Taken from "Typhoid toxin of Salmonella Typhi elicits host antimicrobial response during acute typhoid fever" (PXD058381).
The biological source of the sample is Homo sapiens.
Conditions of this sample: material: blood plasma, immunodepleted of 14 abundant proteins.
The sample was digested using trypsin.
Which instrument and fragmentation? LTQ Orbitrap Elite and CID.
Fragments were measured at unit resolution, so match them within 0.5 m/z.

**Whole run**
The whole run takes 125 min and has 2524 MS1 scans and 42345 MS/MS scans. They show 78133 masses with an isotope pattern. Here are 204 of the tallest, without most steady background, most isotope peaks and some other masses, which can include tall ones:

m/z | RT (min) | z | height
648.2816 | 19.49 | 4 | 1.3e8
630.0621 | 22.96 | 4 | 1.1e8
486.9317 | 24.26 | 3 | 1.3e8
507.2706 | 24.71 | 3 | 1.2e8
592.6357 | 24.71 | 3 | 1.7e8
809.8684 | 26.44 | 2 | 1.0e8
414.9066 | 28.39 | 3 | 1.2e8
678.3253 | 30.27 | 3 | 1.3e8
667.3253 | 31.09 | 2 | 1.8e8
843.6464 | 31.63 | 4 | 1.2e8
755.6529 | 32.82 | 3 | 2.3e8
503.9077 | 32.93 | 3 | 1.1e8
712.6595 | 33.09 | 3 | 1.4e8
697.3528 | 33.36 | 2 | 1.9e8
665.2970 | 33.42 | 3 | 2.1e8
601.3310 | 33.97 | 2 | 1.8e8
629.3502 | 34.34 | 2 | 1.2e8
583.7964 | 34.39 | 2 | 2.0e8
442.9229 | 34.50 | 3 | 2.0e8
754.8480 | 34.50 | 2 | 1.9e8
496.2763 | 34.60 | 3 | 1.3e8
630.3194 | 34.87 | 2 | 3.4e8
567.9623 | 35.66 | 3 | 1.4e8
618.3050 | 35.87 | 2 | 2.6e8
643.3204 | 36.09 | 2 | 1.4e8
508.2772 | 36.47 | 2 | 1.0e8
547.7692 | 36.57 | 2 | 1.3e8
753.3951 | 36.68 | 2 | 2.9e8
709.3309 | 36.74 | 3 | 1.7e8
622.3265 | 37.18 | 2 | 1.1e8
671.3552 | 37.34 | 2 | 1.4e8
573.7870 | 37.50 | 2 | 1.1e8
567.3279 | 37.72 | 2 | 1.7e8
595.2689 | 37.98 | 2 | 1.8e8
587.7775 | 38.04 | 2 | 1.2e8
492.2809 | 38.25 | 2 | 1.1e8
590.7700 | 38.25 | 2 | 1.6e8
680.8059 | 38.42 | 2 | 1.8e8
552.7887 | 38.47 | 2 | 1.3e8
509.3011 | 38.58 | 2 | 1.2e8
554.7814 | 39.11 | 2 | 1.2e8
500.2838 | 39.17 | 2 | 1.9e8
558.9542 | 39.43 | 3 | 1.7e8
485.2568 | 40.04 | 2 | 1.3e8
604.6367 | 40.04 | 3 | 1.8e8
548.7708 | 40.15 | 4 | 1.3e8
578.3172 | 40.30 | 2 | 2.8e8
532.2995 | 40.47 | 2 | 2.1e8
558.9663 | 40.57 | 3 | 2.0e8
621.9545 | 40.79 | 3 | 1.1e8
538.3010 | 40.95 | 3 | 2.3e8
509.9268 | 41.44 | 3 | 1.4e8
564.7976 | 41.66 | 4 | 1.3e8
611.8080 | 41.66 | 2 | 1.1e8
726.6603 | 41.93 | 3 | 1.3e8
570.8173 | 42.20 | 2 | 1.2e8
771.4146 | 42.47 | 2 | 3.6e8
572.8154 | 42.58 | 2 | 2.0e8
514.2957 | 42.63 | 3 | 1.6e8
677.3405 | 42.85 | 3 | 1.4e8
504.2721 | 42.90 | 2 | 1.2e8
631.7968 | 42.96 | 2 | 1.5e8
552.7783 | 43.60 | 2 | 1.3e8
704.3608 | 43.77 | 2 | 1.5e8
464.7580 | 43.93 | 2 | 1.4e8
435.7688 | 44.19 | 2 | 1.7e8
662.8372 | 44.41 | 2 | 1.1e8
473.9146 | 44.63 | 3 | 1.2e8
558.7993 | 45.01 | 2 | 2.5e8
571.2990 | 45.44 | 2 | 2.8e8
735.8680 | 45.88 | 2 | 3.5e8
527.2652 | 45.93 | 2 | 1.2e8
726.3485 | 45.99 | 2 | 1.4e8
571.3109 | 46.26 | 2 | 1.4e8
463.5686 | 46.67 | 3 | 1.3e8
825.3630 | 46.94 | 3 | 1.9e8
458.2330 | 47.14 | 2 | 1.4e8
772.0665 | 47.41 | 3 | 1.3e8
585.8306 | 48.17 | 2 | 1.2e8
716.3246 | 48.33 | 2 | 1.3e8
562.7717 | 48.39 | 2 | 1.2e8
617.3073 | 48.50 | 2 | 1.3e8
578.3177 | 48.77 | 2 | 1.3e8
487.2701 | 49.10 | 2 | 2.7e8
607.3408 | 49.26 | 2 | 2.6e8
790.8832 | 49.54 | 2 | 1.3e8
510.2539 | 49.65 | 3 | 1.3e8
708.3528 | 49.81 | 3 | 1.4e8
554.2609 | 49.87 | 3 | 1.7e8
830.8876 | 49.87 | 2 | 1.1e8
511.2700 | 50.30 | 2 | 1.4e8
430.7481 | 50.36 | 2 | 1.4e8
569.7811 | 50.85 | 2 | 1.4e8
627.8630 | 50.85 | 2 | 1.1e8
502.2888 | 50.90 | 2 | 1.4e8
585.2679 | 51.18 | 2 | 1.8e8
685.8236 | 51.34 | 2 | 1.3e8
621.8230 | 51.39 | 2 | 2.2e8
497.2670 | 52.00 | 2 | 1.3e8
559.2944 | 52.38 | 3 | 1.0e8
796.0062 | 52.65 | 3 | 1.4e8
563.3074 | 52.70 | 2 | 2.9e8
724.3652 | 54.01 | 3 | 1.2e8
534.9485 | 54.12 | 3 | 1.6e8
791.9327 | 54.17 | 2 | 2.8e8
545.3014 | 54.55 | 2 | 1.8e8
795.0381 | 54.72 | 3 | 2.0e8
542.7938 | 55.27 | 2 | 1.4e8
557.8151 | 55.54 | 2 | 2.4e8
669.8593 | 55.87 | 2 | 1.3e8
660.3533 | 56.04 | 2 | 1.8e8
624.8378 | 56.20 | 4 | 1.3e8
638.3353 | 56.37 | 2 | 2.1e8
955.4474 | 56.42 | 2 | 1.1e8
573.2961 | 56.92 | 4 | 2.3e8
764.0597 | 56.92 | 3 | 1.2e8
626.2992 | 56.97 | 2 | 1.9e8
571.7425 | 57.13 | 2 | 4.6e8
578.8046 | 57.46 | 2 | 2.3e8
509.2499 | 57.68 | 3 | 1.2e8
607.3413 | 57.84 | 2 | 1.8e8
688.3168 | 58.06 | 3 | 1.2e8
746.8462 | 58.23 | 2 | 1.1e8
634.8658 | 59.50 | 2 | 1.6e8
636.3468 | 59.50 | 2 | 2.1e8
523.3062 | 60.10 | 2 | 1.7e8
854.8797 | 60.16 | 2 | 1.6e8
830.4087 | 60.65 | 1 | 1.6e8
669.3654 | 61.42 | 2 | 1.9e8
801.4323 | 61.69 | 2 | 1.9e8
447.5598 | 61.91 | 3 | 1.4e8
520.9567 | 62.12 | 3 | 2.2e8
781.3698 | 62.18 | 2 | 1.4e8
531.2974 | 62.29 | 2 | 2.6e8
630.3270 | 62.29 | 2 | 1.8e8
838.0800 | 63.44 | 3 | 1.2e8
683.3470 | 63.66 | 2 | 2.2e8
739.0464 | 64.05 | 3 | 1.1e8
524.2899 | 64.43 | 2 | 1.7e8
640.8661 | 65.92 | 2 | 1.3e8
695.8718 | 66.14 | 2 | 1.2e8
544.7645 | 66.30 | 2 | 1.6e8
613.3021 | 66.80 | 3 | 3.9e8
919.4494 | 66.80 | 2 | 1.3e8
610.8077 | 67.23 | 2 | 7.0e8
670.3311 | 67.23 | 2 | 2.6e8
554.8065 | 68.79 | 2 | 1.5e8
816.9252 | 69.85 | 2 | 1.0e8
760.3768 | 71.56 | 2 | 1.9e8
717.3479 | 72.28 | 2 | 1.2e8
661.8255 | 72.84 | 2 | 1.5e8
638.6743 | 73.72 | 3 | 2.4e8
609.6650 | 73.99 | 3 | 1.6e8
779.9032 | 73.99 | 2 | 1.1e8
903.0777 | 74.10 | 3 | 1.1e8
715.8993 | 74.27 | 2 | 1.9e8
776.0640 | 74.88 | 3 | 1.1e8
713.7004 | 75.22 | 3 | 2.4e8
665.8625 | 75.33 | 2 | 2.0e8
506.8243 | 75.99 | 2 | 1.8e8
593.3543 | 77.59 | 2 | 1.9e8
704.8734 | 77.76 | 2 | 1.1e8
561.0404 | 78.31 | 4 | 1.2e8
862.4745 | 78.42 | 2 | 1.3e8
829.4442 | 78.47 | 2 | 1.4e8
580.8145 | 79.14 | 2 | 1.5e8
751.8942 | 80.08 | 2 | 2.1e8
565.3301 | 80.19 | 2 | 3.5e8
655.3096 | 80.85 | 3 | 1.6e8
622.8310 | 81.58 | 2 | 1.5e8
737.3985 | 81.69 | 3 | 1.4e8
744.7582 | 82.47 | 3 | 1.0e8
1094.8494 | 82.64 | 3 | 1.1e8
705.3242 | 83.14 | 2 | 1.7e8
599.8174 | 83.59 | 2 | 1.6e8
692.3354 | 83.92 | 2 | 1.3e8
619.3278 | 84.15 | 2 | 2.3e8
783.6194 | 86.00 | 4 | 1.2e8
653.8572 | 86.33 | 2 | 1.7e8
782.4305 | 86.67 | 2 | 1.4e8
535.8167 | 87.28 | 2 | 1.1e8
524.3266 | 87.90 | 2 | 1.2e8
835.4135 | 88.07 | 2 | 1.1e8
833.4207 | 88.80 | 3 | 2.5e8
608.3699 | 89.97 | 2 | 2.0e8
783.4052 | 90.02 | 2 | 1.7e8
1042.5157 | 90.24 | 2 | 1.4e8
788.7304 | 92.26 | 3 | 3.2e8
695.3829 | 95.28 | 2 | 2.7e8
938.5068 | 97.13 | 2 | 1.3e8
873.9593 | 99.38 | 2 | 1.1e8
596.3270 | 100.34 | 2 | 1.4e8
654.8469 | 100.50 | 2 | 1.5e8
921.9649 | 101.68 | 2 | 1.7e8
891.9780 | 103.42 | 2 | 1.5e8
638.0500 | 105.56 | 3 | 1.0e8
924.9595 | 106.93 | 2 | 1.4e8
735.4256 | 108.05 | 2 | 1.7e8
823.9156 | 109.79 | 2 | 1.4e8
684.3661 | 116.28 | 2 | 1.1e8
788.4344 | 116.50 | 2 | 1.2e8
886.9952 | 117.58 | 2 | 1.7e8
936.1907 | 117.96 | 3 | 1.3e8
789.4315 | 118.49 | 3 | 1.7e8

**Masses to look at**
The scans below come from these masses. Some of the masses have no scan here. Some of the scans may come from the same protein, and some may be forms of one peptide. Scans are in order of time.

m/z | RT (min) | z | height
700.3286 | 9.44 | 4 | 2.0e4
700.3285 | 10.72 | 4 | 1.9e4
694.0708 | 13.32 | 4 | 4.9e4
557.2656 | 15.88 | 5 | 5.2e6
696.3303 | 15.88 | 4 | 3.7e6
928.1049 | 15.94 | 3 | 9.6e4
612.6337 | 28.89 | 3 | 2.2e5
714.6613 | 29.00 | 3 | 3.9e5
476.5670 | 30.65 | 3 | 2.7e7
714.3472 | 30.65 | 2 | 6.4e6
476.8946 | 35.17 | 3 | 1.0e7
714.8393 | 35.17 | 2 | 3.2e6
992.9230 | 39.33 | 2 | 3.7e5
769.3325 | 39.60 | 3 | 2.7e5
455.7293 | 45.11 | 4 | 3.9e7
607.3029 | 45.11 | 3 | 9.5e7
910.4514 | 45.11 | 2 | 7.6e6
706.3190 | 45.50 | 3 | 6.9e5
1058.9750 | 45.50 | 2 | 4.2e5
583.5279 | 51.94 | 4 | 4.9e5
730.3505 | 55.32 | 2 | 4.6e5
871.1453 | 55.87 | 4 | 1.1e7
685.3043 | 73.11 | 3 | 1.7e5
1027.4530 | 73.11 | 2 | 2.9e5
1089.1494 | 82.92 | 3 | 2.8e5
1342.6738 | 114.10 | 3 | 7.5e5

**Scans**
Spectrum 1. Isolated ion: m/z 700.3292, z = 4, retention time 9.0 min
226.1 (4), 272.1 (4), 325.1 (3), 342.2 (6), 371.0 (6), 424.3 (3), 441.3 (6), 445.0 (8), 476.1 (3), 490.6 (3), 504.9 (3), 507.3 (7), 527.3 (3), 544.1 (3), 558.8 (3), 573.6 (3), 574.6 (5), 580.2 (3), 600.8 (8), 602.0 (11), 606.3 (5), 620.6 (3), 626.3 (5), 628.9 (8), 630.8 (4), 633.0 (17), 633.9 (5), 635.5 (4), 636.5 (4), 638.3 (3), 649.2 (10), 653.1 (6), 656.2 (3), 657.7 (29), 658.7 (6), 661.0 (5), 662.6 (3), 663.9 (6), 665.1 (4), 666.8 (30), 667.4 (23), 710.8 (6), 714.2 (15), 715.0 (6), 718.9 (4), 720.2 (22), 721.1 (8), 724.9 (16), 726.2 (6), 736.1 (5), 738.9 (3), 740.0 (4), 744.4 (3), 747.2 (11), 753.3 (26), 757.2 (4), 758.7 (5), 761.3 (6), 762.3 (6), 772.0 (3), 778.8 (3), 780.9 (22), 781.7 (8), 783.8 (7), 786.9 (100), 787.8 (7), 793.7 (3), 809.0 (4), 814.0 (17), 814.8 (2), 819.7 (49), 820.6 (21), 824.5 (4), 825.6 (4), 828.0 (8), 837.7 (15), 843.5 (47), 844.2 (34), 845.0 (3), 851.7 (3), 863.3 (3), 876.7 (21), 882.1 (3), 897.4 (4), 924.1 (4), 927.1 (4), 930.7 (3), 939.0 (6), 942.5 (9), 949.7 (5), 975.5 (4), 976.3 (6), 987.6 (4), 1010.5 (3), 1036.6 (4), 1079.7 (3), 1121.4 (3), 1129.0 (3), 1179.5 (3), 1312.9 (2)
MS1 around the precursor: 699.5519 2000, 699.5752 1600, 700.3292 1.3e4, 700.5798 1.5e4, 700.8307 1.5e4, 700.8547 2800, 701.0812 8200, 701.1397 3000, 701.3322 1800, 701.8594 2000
Assignments: 786.9 y(20)+++; 819.7 y(21)+++; 843.5 y(22)+++; 753.3 y(19)+++; 720.2 y(18)+++; 876.7 y(23)+++; 724.9 b(14)++; 714.2 y(18)-H2O+++; 837.7 b(23)+++ or y(22)-H2O+++; 342.2 b(4); 761.3 y(6); 441.3 b(5); 939.0 y(15)++; 527.3 y(4); 1129.0 y(19)++
Peptide call: GNVAVTVSGHTC[+57.0215]QHW[+15.9949]SAQTPHTHNR 75%; or GNVAVTVSGHTC[+57.0215]QH[+15.9949]WSAQTPHTHNR 10%
Localization is not certain.

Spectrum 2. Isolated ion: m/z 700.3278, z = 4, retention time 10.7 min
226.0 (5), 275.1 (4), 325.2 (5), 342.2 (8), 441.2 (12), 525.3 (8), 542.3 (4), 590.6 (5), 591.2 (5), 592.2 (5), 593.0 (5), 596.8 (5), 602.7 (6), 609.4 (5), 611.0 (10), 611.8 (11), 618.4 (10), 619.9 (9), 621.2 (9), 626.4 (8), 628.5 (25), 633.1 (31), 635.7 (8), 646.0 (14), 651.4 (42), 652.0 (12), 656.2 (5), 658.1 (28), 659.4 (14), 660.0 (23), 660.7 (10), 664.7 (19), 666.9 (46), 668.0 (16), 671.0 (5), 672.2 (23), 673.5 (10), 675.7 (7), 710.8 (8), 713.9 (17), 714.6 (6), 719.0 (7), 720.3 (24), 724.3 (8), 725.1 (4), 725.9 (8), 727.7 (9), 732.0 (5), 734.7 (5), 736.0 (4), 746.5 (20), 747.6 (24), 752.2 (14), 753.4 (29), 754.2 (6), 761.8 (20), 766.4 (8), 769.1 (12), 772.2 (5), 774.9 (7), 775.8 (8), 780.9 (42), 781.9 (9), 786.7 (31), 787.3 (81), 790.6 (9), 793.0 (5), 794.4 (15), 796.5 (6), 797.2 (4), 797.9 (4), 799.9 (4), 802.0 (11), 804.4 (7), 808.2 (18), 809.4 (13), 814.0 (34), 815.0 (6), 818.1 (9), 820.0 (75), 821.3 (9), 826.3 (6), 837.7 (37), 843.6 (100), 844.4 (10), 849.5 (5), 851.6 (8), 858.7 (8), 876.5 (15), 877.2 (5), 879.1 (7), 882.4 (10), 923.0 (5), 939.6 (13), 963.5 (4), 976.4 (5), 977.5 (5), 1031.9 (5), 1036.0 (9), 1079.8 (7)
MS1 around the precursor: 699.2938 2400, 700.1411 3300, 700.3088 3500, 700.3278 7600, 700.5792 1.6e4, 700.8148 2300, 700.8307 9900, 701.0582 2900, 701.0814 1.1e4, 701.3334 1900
Assignments: 843.6 y(22)+++; 820.0 y(21)+++; 837.7 b(23)+++; 786.7 y(20)+++; 720.3 y(18)+++; 672.2 y(16)+++; 441.2 b(5); 1036.0 y(17)++; 342.2 b(4); 525.3 b(6)-NH3; 325.2 b(4)-NH3; 725.1 b(14)++; 542.3 b(6)
Peptide call: GNVAVTVSGHTC[+57.0215]QHW[+15.9949]SAQTPHTHNR 55%; or GNVAVTVSGHTC[+57.0215]QH[+15.9949]WSAQTPHTHNR 10%
Localization is not certain.

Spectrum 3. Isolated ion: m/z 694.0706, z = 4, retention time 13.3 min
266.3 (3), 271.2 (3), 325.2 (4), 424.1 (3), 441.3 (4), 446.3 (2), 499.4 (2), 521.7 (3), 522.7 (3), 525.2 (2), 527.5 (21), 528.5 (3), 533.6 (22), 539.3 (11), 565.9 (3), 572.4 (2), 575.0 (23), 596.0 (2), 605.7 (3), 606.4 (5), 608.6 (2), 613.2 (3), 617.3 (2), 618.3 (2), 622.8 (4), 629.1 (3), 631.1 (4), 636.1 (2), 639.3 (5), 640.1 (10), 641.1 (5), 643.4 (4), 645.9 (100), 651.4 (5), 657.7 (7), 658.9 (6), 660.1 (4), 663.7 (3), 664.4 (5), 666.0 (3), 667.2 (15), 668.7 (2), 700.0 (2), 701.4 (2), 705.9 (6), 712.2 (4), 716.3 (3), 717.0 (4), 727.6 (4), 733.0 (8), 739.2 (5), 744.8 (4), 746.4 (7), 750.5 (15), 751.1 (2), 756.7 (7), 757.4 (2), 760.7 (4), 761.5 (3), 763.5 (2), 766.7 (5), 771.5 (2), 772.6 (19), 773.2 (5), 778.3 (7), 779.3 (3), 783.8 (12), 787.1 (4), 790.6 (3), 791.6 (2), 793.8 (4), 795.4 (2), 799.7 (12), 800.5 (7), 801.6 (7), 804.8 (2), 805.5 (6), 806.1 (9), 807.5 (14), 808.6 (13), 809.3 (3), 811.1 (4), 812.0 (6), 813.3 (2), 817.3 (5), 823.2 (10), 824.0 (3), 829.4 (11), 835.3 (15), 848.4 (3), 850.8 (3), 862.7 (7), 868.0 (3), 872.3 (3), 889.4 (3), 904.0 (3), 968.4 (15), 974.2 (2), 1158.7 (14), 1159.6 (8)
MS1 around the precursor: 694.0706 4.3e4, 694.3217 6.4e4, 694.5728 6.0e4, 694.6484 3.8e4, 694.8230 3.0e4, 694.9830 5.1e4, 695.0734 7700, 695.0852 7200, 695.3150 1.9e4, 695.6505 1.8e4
Assignments: 575.0 y(10)++; 527.5 y(4); 835.3 y(22)+++; 783.8 b(22)+++; 664.4 y(5); 441.3 b(5); 528.5 y(4) isotope
Peptide call: GNVAVTVSGHTC[+47.9847]QHWSAQTPHTHNR 75%

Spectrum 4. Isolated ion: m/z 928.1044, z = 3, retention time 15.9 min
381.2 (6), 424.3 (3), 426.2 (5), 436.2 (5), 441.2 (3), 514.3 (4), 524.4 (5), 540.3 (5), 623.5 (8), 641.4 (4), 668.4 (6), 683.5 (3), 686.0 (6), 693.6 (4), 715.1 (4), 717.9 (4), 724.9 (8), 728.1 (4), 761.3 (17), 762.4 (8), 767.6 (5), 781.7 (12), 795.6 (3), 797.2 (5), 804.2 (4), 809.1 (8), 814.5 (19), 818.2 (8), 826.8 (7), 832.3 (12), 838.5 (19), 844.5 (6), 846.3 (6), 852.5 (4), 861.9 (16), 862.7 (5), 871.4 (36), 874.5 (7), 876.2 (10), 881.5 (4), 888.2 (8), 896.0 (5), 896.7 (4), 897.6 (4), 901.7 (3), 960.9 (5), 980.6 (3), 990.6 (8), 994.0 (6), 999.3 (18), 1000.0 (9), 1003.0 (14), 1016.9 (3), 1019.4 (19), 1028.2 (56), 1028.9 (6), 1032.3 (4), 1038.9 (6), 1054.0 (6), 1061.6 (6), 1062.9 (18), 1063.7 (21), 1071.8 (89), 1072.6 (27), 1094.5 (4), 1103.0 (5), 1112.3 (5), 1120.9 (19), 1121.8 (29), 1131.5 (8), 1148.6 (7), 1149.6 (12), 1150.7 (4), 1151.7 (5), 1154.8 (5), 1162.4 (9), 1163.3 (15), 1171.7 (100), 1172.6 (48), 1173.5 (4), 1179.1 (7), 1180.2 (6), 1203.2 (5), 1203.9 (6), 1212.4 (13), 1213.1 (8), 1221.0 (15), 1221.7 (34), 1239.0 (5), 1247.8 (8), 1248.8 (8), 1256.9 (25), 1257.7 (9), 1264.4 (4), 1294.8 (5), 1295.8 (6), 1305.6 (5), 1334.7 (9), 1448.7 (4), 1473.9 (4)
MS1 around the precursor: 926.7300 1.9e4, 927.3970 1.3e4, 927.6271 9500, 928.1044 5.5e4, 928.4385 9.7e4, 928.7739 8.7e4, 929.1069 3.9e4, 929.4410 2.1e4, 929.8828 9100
Assignments: 1171.7 y(20)++; 1071.8 y(18)++; 1028.2 y(17)++; 871.4 y(23)+++; 1256.9 y(22)++; 1120.9 y(19)++; 814.5 y(21)+++; 999.3 y(16)++; 761.3 y(6); 1221.0 y(21)++; 781.7 y(20)+++; 832.3 b(23)+++ or y(22)-H2O+++; 1334.7 y(11); 623.5 b(7)-H2O; 990.6 y(8); 724.9 b(14)++; 818.2 b(15)++; 762.4 y(6) isotope; 1179.1 b(22)++; 1148.6 y(10); 1061.6 y(9); 426.2 y(3); 1448.7 b(14); 641.4 b(7); 441.2 b(5)
Peptide call: GNVAVTVSGHTC[+57.0215]QHWSAQTPHTHNR 99%

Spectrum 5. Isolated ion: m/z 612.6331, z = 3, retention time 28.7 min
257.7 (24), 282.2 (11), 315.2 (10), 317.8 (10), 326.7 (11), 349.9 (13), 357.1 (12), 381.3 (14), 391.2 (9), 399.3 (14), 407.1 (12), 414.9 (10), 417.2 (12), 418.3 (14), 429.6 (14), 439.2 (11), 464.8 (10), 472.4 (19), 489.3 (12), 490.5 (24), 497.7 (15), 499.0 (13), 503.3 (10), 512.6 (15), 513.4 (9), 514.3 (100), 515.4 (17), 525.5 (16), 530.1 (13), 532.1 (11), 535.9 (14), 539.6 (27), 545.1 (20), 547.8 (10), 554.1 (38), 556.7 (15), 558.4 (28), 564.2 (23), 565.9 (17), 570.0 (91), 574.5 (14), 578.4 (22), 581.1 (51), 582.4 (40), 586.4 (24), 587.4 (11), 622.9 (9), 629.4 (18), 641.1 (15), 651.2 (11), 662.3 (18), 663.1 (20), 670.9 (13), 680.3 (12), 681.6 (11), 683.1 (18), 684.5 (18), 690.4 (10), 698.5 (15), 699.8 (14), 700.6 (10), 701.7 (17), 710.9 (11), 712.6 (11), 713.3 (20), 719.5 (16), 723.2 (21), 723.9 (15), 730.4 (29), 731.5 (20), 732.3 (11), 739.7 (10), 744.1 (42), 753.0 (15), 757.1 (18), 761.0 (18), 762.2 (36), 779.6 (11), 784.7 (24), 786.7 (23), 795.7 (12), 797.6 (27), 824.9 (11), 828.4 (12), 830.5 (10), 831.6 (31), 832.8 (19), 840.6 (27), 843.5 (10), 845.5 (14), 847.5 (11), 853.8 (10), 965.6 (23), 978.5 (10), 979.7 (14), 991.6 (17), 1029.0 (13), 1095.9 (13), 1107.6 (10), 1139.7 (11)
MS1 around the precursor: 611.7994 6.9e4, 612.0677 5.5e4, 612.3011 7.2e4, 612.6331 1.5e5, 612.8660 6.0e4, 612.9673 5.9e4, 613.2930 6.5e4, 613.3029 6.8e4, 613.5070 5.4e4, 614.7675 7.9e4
Assignments: 514.3 y(4); 570.0 y(9)++; 554.1 b(8)++; 831.6 b(13)++ or y(7); 730.4 y(6); 797.6 y(12)++; 629.4 y(5); 515.4 y(4) isotope; 719.5 y(11)++; 698.5 b(5); 399.3 b(3) or y(3)-H2O; 381.3 b(3)-H2O; 670.9 y(10)++; 349.9 b(5)++; 417.2 y(3); 978.5 y(8); 503.3 b(7)++
Peptide call: ELRPW[+15.9949]C[+57.0215]FTTDPNKR 80%; or ELRP[+15.9949]WC[+57.0215]FTTDPNKR 10%
Localization is not certain.

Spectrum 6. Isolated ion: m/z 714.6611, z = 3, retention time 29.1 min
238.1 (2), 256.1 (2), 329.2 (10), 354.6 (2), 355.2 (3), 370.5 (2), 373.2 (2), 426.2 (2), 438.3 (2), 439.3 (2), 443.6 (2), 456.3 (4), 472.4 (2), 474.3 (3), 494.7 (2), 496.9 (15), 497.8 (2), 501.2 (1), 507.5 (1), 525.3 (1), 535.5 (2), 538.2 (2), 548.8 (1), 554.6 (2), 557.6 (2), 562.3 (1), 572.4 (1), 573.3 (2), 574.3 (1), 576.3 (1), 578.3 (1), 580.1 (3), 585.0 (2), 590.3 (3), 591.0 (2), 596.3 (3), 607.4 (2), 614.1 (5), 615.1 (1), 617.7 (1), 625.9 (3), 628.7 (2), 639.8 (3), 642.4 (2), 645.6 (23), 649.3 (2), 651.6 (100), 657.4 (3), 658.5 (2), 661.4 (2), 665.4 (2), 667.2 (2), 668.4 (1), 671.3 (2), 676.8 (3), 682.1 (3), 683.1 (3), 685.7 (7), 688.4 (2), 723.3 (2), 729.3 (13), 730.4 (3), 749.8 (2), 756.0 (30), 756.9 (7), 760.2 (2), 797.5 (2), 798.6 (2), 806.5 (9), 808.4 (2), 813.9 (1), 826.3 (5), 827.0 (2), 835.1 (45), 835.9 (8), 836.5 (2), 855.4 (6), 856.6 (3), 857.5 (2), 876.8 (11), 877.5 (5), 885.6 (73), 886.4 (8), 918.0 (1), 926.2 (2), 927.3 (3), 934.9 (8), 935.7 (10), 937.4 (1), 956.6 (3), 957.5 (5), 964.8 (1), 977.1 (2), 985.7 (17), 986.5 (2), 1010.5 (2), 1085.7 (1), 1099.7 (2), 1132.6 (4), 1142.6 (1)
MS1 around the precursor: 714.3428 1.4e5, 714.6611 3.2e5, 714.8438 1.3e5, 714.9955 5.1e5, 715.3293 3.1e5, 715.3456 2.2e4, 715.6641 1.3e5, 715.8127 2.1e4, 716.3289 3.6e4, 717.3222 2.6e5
Assignments: 651.6 y(17)-H2O+++; 885.6 y(15)++; 835.1 y(14)++; 756.0 y(12)++; 985.7 y(17)++; 729.3 b(8); 876.8 y(15)-H2O++ or y(15)-NH3++; 806.5 y(13)++; 934.9 y(16)++; 456.3 b(5)-H2O; 1132.6 b(11); 355.2 b(4)-H2O; 730.4 b(8) isotope; 474.3 b(5); 808.4 y(7); 538.2 y(4); 256.1 b(3)-H2O; 373.2 b(4); 1010.5 y(8)
Peptide call: ATTVTGTPC[+57.0215]QDW[+15.9949]AAQEPHR 60%; or ATTVTGTP[+15.9949]C[+57.0215]QDWAAQEPHR 10%
Localization is not certain.

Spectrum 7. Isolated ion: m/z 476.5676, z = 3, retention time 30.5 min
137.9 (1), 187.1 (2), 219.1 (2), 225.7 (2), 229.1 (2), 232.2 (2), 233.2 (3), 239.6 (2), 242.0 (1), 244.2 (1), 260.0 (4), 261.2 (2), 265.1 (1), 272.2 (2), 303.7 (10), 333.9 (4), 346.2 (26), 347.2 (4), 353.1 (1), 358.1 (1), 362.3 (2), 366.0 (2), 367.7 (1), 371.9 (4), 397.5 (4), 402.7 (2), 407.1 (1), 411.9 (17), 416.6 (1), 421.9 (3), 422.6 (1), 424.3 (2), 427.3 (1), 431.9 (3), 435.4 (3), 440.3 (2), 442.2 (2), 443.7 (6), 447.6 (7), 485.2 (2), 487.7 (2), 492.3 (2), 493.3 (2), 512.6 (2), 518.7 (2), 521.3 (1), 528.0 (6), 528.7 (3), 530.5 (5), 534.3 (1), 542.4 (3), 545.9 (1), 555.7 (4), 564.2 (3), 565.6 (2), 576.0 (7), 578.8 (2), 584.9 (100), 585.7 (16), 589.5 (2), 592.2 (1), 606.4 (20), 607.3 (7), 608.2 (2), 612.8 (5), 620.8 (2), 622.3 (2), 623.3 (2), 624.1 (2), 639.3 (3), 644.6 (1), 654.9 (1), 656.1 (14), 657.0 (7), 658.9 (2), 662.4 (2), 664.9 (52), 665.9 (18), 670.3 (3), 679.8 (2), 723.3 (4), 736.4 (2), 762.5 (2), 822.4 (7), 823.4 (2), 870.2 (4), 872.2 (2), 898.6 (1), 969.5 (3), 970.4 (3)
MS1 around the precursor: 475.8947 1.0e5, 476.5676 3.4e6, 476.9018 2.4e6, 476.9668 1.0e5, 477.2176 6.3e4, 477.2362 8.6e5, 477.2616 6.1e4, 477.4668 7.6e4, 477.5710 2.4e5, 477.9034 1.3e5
Assignments: 584.9 y(9)++; 664.9 y(10)++; 346.2 y(3) or a(3); 606.4 y(5); 411.9 b(6)++; 656.1 y(10)-H2O++; 303.7 y(5)++; 607.3 y(5) isotope; 822.4 b(6); 528.0 y(8)++; 530.5 b(4); 260.0 b(2); 969.5 b(7); 823.4 b(6) isotope
Peptide call: VC[+57.0215]NRYEFLNGR 99%

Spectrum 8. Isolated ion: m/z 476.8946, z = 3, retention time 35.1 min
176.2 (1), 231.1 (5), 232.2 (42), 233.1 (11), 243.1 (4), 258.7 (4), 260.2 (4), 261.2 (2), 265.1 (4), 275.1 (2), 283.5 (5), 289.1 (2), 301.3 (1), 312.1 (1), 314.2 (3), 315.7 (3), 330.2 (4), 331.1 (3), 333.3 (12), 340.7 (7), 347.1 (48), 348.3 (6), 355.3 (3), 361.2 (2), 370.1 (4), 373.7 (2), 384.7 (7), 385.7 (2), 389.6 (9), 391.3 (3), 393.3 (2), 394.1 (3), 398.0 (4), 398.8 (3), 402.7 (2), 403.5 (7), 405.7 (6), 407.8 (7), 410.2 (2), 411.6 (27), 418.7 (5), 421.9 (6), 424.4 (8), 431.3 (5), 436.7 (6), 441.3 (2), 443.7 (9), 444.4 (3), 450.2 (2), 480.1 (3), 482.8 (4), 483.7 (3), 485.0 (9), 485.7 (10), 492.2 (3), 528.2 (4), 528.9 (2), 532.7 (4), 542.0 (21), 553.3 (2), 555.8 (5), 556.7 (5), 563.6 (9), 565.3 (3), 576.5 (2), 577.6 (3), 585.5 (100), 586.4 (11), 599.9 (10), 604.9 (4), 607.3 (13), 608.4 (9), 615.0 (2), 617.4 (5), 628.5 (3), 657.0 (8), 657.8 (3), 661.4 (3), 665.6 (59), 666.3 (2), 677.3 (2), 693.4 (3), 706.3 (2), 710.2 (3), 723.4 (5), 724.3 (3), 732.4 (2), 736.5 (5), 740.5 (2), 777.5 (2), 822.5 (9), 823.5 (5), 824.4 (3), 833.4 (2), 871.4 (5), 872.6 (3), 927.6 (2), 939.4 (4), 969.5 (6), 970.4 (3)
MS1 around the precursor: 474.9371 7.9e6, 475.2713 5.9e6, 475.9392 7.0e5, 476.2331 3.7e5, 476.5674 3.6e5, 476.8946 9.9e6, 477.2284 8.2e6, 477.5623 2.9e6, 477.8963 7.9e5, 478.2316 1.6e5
Compared with scan 7, the neutral mass is about 0.98 Da heavier. Shared peaks include that scan's b(2), b(6), b(6)++ and b(7).
Assignments: 585.5 y(9)++; 665.6 y(10)++; 347.1 y(3); 232.2 y(2); 411.6 b(6)++; 542.0 b(8)++; 607.3 y(5); 485.7 b(7)++; 822.5 b(6); 969.5 b(7); 823.5 b(6) isotope; 736.5 y(6); 260.2 b(2); 693.4 b(5); 970.4 b(7) isotope
Peptide call: VC[+57.0215]NRYEFLN[+0.9840]GR 90%

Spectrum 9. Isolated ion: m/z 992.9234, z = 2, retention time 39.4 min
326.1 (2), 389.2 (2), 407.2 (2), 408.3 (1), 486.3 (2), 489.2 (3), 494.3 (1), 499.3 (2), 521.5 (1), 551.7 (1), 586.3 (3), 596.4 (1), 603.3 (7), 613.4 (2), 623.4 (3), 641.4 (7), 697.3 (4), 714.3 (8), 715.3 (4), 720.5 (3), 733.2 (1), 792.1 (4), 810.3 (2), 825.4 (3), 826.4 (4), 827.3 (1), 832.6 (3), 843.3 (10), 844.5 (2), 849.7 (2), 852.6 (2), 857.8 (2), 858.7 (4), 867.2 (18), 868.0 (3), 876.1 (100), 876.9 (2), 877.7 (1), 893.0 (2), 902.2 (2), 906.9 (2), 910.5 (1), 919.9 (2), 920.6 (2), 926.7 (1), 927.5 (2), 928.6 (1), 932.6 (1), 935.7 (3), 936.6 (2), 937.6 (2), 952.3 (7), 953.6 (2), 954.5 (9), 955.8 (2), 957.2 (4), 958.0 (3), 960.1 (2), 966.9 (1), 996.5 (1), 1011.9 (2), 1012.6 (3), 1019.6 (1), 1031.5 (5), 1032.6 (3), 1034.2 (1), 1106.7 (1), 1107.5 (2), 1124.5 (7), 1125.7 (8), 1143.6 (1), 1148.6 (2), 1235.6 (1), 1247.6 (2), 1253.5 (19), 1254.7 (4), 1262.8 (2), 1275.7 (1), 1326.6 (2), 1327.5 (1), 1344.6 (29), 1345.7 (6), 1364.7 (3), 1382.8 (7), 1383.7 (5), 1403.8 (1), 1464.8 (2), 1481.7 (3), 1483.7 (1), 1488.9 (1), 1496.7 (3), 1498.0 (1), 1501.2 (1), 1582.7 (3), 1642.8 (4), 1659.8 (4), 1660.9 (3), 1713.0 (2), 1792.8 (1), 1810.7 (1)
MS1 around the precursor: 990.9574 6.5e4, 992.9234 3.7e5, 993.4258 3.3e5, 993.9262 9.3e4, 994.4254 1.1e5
Assignments: 876.1 y(15)++; 1344.6 y(11); 1253.5 b(12); 867.2 y(15)-H2O++; 843.3 y(6)-H2O; 954.5 b(9); 714.3 y(5)-H2O; 1124.5 b(11); 1382.8 b(13); 603.3 y(4); 641.4 b(6); 1345.7 y(11) isotope; 1383.7 b(13) isotope; 1031.5 y(8); 792.1 y(13)++; 1659.8 b(15); 1642.8 b(15)-NH3; 489.2 y(3); 1032.6 y(8) isotope; 623.4 b(6)-H2O; 1660.9 b(15) isotope; 825.4 b(8); 1582.7 y(13); 1496.7 b(14); 720.5 b(7)-H2O; 1481.7 y(12); 586.3 y(4)-NH3; 1364.7 b(13)-H2O; 1247.6 y(10); 486.3 b(5)-H2O; 326.1 y(2); 1326.6 y(11)-H2O; 844.5 y(6)-H2O isotope; 1327.5 y(11)-H2O isotope
Peptide call: FSPATHPSEGLEENYC[+47.9847]R 90%

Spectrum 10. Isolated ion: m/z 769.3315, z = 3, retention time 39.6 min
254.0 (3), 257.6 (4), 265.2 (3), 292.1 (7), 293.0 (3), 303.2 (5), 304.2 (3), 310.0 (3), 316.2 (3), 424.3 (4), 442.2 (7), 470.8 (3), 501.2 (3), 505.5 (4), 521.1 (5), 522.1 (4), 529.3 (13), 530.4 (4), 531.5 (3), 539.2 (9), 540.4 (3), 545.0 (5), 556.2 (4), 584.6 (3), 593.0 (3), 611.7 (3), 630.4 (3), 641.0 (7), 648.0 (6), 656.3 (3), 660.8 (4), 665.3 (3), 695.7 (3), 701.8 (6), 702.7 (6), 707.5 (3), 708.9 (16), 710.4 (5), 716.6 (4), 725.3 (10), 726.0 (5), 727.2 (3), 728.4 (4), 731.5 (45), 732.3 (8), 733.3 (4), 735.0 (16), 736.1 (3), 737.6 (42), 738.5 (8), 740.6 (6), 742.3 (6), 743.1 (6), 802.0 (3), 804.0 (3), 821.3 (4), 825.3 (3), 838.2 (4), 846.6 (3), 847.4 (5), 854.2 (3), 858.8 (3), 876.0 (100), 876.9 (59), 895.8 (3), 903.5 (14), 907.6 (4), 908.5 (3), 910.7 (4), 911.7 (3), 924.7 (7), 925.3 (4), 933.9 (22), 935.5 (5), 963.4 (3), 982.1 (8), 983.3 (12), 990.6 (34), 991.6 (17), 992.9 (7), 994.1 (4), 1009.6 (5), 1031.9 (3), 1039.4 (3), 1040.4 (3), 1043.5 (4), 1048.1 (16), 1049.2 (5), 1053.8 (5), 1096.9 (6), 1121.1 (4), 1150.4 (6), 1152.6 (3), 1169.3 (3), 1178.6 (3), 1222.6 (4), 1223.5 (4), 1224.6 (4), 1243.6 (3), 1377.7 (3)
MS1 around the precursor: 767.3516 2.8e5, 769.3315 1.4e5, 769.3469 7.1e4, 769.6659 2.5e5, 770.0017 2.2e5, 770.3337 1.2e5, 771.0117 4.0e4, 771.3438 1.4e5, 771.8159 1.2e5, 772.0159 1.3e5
Assignments: 876.0 y(14)++; 990.6 y(16)++; 933.9 y(15)++; 735.0 y(11)++; 1048.1 y(17)++; 529.3 y(4); 539.2 b(5)-NH3; 935.5 b(9); 1009.6 y(8); 303.2 y(2); 556.2 b(5); 530.4 y(4) isotope; 838.2 b(8); 846.6 y(7)
Peptide call: NPDNDPQGPW[+15.9949]C[+57.0215]YTTDPEKR 65%; or NPDNDPQGP[+15.9949]WC[+57.0215]YTTDPEKR 5%
Localization is not certain.

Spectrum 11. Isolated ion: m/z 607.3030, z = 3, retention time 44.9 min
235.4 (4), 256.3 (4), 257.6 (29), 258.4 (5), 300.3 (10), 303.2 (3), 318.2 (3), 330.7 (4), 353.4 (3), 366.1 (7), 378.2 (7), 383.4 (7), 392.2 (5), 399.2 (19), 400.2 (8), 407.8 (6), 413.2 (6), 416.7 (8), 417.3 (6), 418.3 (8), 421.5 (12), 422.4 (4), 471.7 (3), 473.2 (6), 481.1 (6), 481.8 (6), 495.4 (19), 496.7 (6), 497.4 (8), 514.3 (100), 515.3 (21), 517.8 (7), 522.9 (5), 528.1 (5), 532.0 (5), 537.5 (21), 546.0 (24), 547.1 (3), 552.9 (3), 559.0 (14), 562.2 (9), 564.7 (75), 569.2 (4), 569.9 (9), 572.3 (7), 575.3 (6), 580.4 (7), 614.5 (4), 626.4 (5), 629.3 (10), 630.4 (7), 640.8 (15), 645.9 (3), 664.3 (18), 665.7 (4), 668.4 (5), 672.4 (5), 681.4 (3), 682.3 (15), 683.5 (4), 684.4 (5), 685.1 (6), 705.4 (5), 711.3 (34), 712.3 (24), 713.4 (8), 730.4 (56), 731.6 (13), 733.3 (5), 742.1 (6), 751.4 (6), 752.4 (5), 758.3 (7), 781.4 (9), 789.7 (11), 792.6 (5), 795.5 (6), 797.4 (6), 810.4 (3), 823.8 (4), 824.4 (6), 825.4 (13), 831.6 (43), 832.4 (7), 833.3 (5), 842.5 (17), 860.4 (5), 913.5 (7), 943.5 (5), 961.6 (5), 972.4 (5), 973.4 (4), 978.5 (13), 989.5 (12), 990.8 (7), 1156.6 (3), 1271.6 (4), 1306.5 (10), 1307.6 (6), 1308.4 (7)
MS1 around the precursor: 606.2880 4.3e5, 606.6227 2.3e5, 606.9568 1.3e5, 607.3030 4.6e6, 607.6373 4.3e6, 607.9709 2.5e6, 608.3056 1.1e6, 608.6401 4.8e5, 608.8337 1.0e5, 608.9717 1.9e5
Assignments: 514.3 y(4); 564.7 y(13)+++; 730.4 y(6); 831.6 y(7); 711.3 y(11)++; 257.6 y(4)++; 546.0 b(8)++; 515.3 y(4) isotope; 495.4 b(7)++; 399.2 b(3); 664.3 b(5)-H2O; 842.5 b(6); 682.3 b(5); 978.5 y(8); 825.4 b(6)-NH3; 731.6 y(6) isotope; 989.5 b(7); 789.7 y(12)++; 1306.5 b(10); 629.3 y(5); 569.9 y(9)++; 832.4 y(7) isotope; 824.4 b(6)-H2O; 417.3 y(3); 683.5 b(5) isotope; 303.2 y(2)
Peptide call: ELRPWC[+57.0215]FTTDPNKR 99%

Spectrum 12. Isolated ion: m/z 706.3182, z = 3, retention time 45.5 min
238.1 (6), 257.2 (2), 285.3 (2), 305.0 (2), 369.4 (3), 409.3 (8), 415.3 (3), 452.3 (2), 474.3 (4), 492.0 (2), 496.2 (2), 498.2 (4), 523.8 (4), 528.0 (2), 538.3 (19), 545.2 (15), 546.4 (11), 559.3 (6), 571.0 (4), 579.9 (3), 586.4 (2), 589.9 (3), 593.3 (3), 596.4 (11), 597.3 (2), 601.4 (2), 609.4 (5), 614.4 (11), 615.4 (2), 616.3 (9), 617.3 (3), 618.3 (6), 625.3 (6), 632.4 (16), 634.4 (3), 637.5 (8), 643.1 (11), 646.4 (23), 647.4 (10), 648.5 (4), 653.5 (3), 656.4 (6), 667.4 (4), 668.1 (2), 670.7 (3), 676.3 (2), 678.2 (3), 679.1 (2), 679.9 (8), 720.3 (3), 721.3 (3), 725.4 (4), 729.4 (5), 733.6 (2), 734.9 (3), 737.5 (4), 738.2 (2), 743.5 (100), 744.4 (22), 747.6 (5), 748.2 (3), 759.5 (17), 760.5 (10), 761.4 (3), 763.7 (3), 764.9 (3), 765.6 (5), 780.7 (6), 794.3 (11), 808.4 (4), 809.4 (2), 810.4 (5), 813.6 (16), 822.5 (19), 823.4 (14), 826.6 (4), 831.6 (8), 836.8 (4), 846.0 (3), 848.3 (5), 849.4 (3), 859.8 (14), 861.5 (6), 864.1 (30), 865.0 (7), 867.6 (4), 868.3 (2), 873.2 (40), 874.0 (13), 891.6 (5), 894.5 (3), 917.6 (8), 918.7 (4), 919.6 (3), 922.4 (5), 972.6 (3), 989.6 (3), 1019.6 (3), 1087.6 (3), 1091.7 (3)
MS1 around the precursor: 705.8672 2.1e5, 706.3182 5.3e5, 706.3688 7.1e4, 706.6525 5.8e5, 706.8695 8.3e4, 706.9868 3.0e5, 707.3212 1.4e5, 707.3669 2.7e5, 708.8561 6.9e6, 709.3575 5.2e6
Assignments: 743.5 y(12)++; 873.2 y(15)++; 864.1 y(15)-H2O++; 646.4 b(12)-H2O++; 538.3 y(4); 822.5 y(14)++; 813.6 y(14)-H2O++; 632.4 b(7); 794.3 y(13)++; 614.4 b(7)-H2O; 409.3 y(3); 729.4 b(8); 737.5 y(6); 808.4 y(7); 474.3 b(5); 615.4 b(7)-H2O isotope
Peptide call: ATTVTGTPC[+47.9847]QDWAAQEPHR 75%

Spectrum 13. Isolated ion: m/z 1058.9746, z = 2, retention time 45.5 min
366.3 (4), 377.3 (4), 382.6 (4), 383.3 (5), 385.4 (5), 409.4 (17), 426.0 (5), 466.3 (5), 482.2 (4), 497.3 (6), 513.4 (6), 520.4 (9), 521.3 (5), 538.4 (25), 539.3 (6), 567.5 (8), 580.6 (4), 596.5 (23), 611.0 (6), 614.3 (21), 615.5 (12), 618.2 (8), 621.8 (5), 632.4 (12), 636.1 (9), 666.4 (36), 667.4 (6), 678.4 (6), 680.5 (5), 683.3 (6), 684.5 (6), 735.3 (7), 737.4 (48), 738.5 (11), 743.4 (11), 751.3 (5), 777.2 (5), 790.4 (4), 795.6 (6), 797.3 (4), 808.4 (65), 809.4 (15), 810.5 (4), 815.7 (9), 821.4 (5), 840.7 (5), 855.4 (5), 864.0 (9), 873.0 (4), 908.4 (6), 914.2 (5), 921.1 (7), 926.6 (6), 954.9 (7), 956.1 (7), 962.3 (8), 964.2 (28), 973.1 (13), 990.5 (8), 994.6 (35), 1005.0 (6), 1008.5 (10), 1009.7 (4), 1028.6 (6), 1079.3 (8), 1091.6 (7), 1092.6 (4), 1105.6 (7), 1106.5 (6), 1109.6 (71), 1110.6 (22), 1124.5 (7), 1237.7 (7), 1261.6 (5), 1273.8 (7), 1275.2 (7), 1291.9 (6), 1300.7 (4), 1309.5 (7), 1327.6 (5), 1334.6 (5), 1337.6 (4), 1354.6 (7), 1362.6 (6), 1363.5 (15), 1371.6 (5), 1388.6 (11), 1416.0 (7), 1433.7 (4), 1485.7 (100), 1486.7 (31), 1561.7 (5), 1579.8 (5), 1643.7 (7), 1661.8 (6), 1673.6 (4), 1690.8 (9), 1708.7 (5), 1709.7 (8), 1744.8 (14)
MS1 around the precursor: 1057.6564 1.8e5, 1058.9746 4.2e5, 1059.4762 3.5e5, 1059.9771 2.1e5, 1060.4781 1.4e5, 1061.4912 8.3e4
Assignments: 1485.7 y(12); 1109.6 y(9); 808.4 y(7); 737.4 y(6); 666.4 y(5); 994.6 y(8); 1486.7 y(12) isotope; 964.2 y(17)-H2O++; 538.4 y(4); 1110.6 y(9) isotope; 614.3 b(7)-H2O; 409.4 y(3); 809.4 y(7) isotope; 1363.5 b(13)-NH3; 1744.8 y(15); 973.1 y(17)++; 632.4 b(7); 738.5 y(6) isotope; 1388.6 y(11); 743.4 y(12)++; 1008.5 b(10); 1690.8 b(16)-H2O; 864.0 y(15)-H2O++; 520.4 y(4)-H2O; 990.5 b(10)-H2O; 1105.6 b(11)-H2O; 1643.7 y(14); 1309.5 b(12); 1237.7 y(10); 1091.6 y(9)-H2O; 667.4 y(5) isotope; 513.4 b(6)-H2O; 539.3 y(4) isotope; 1362.6 b(13)-H2O; 1708.7 b(16); 1579.8 b(15); 1371.6 y(11)-NH3; 1561.7 b(15)-H2O; 1433.7 b(14)-H2O; 873.0 y(15)++
Peptide call: ATTVTGTPC[+47.9847]QDWAAQEPHR 90%

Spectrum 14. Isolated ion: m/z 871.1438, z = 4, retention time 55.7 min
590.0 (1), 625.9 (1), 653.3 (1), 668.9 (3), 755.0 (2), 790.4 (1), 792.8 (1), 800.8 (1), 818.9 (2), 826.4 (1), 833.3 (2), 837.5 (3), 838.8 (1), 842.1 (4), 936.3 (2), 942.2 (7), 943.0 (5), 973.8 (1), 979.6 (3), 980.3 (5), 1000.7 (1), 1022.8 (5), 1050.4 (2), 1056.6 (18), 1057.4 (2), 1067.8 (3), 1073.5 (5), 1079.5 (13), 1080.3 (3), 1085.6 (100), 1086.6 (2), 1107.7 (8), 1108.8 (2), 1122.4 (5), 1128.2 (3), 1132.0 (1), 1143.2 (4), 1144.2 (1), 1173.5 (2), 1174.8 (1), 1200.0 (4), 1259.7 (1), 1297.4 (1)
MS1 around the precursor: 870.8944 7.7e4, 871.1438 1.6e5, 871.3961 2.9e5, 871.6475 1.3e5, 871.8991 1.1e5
Assignments: 1085.6 y(31)+++; 1056.6 y(30)+++; 1143.2 y(22)++; 979.6 y(28)+++; 668.9 y(12)++; 755.0 y(14)++
Peptide call: VQSTELC[+57.0215]AGHLAGGTDSC[+57.0215]QGDSGGPLVC[+57.0215]FEKDK selected as M+1 85%

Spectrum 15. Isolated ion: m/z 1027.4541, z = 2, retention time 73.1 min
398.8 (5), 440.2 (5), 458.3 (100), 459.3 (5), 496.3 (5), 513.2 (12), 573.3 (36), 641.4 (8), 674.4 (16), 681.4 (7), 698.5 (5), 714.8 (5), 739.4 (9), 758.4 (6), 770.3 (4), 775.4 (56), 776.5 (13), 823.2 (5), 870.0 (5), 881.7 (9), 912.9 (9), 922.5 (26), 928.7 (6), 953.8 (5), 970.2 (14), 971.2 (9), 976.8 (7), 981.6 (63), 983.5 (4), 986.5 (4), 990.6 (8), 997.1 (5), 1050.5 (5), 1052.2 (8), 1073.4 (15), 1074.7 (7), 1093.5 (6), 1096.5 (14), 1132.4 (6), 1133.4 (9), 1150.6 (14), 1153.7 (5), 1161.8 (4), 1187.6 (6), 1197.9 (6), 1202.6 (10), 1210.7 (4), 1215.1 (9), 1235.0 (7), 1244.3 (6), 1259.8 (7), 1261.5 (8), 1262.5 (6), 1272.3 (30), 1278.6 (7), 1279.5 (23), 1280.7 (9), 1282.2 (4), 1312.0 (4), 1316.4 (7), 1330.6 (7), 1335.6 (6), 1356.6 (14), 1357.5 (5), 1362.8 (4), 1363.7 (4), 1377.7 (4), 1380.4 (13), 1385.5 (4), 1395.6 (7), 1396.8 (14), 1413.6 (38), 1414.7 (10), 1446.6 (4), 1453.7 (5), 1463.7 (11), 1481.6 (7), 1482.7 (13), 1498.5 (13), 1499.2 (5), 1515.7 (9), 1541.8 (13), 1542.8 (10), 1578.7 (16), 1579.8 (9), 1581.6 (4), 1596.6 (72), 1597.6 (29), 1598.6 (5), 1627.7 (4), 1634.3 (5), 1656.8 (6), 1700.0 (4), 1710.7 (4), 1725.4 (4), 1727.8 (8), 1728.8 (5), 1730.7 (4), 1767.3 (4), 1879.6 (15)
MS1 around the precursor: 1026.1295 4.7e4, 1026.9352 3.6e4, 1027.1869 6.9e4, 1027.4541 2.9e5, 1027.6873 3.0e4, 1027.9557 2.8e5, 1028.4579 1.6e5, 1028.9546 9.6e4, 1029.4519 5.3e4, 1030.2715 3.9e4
Assignments: 458.3 y(4); 1596.6 b(14); 981.6 b(9); 775.4 y(7); 1413.6 y(12); 573.3 y(5); 1597.6 b(14) isotope; 922.5 y(8); 1279.5 b(11); 1578.7 b(14)-H2O; 674.4 y(6); 1073.4 y(9); 1356.6 y(11); 776.5 y(7) isotope; 1380.4 b(12); 1541.8 y(13); 513.2 b(5); 1463.7 b(13)-H2O; 1542.8 y(13) isotope; 1414.7 y(12) isotope; 1280.7 b(11) isotope; 1579.8 b(14)-H2O isotope; 912.9 y(16)-H2O++; 641.4 b(6); 1727.8 y(15); 1261.5 b(11)-H2O; 1481.6 b(13); 1395.6 y(12)-H2O; 681.4 b(7)-NH3; 1132.4 b(10); 758.4 y(7)-NH3; 1656.8 y(14); 459.3 y(4) isotope; 496.3 b(5)-NH3; 1728.8 y(15) isotope; 1357.5 y(11) isotope; 1453.7 a(13); 440.2 y(4)-H2O; 1710.7 y(15)-NH3
Peptide call: NPDADKGPWC[+47.9847]FTTDPSVR 90%

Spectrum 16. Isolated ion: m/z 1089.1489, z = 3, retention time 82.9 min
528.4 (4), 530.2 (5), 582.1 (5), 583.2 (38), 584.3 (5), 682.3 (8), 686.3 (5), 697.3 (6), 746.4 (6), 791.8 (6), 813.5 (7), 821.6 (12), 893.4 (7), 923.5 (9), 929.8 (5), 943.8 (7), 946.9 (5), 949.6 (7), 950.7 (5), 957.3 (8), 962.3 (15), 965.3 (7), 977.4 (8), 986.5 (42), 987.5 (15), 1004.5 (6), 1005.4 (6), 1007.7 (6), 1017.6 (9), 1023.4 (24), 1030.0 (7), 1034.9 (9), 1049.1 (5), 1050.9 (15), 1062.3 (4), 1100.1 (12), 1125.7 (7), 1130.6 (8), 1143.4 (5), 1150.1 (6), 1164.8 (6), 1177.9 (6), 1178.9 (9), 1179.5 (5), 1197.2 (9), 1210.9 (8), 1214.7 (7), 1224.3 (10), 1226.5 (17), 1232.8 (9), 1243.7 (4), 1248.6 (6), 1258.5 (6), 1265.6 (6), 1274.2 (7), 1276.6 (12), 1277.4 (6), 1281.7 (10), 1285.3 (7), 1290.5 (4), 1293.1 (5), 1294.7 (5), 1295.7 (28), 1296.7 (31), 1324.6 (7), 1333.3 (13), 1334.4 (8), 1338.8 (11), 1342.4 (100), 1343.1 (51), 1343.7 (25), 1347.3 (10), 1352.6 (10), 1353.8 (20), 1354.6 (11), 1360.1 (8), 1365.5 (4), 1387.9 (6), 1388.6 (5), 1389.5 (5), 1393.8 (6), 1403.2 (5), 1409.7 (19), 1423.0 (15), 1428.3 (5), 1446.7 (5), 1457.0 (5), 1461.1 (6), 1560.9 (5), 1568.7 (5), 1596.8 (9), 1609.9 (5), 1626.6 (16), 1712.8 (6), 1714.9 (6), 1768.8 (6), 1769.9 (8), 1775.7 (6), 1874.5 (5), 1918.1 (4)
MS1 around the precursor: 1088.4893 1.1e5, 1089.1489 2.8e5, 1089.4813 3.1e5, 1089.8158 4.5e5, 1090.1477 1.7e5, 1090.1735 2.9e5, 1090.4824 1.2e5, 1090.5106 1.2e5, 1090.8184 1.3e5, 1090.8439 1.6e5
Assignments: 1342.4 b(27)++; 583.2 y(4); 1295.7 b(12); 1409.7 b(14); 1333.3 b(27)-H2O++; 1281.7 y(25)-H2O++; 1347.3 y(26)++; 1352.6 b(13); 1178.9 b(24)-H2O++ or b(24)-NH3++; 682.3 y(5); 957.3 y(18)++ or b(9)-NH3; 1130.6 b(22)++; 949.6 y(8); 813.5 b(16)++; 1248.6 y(12)-NH3; 1265.6 y(12); 1712.8 b(17); 1393.8 y(13); 950.7 y(8) isotope; 584.3 y(4) isotope; 686.3 b(6); 1290.5 y(25)++
Peptide call: [+27.9949]-VQSTELC[+57.0215]AGHLAGGTDSC[+57.0215]QGDSGGPLVC[+57.0215]FEK 80%

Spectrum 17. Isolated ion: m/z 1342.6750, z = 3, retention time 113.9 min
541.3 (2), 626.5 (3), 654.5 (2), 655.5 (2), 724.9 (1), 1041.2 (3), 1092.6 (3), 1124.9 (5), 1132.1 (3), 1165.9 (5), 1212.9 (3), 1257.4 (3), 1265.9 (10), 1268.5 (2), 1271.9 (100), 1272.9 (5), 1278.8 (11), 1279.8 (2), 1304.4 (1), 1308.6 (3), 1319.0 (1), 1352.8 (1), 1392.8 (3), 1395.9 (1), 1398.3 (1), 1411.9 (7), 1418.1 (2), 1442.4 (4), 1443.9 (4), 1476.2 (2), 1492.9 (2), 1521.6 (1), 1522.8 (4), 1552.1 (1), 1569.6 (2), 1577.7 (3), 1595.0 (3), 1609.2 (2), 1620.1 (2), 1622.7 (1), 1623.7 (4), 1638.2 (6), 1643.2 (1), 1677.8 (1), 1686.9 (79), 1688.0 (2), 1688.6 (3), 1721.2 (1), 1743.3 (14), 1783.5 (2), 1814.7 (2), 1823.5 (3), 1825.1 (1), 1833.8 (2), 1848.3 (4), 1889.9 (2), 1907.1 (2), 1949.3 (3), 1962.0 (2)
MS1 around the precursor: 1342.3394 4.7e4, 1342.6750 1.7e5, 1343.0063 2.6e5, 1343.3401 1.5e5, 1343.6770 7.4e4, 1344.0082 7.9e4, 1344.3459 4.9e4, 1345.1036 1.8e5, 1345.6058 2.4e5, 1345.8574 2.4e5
Assignments: 1686.9 y(31)++; 1743.3 y(32)++; 1278.8 y(13); 1411.9 b(13); 1595.0 y(29)++; 626.5 a(6); 1823.5 y(33)++; 1814.7 y(33)-H2O++; 1279.8 y(13) isotope; 654.5 b(6)
Peptide call: VIPAC[+57.0215]LPSPN[+0.9840]YVVADRTEC[+57.0215]FITGWGETQGTFGAGLLK 20%; or VIPAC[+57.0215]LPSPNYVVADRTEC[+57.0215]FITGWGETQ[+0.9840]GTFGAGLLK 10%
Localization is not certain.

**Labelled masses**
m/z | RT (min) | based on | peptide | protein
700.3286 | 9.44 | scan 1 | GNVAVTVSGHTC[+57.0215]QHW[+15.9949]SAQTPHTHNR (uncertain) | PLG, if the peptide is right
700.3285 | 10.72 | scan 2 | GNVAVTVSGHTC[+57.0215]QHW[+15.9949]SAQTPHTHNR (uncertain) | PLG, if the peptide is right
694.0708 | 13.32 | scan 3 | GNVAVTVSGHTC[+47.9847]QHWSAQTPHTHNR (uncertain) | PLG, if the peptide is right
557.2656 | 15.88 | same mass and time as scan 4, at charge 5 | GNVAVTVSGHTC[+57.0215]QHWSAQTPHTHNR | PLG
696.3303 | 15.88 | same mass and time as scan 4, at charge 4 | GNVAVTVSGHTC[+57.0215]QHWSAQTPHTHNR | PLG
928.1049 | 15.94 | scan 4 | GNVAVTVSGHTC[+57.0215]QHWSAQTPHTHNR | PLG
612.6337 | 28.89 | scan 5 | ELRPW[+15.9949]C[+57.0215]FTTDPNKR (site uncertain) | PLG
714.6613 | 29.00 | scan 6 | ATTVTGTPC[+57.0215]QDW[+15.9949]AAQEPHR (uncertain) | PLG, if the peptide is right
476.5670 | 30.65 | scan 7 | VC[+57.0215]NRYEFLNGR | PLG
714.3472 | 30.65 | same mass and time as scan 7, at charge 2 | VC[+57.0215]NRYEFLNGR | PLG
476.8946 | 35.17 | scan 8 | VC[+57.0215]NRYEFLN[+0.9840]GR | PLG
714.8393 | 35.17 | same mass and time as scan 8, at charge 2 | VC[+57.0215]NRYEFLN[+0.9840]GR | PLG
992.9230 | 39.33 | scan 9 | FSPATHPSEGLEENYC[+47.9847]R | PLG
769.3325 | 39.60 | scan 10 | NPDNDPQGPW[+15.9949]C[+57.0215]YTTDPEKR (uncertain) | PLG, if the peptide is right
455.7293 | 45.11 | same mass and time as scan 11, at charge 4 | ELRPWC[+57.0215]FTTDPNKR | PLG
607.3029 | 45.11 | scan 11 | ELRPWC[+57.0215]FTTDPNKR | PLG
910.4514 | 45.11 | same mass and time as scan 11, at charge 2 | ELRPWC[+57.0215]FTTDPNKR | PLG
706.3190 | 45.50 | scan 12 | ATTVTGTPC[+47.9847]QDWAAQEPHR (uncertain) | PLG, if the peptide is right
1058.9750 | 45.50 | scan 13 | ATTVTGTPC[+47.9847]QDWAAQEPHR | PLG
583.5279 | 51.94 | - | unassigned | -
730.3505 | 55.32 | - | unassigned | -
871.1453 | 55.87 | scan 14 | VQSTELC[+57.0215]AGHLAGGTDSC[+57.0215]QGDSGGPLVC[+57.0215]FEKDK selected as M+1 | PLG
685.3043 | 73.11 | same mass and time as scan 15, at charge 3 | NPDADKGPWC[+47.9847]FTTDPSVR | PLG
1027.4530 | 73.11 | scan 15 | NPDADKGPWC[+47.9847]FTTDPSVR | PLG
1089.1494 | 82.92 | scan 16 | [+27.9949]-VQSTELC[+57.0215]AGHLAGGTDSC[+57.0215]QGDSGGPLVC[+57.0215]FEK (uncertain) | PLG, if the peptide is right
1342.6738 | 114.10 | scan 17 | VIPAC[+57.0215]LPSPN[+0.9840]YVVADRTEC[+57.0215]FITGWGETQGTFGAGLLK (only a guess) | PLG, if the peptide is right

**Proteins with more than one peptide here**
- Scans 4, 5, 7, 8, 9, 11, 13, 14 and 15: 7 peptides of Plasminogen (PLG, P00747). These scans cover residues 137-153, 240-253, 285-309, 428-445, 494-512 and 728-771 of its 810 residues. Scans 1, 2, 3, 6, 10, 12, 16 and 17 may belong here too.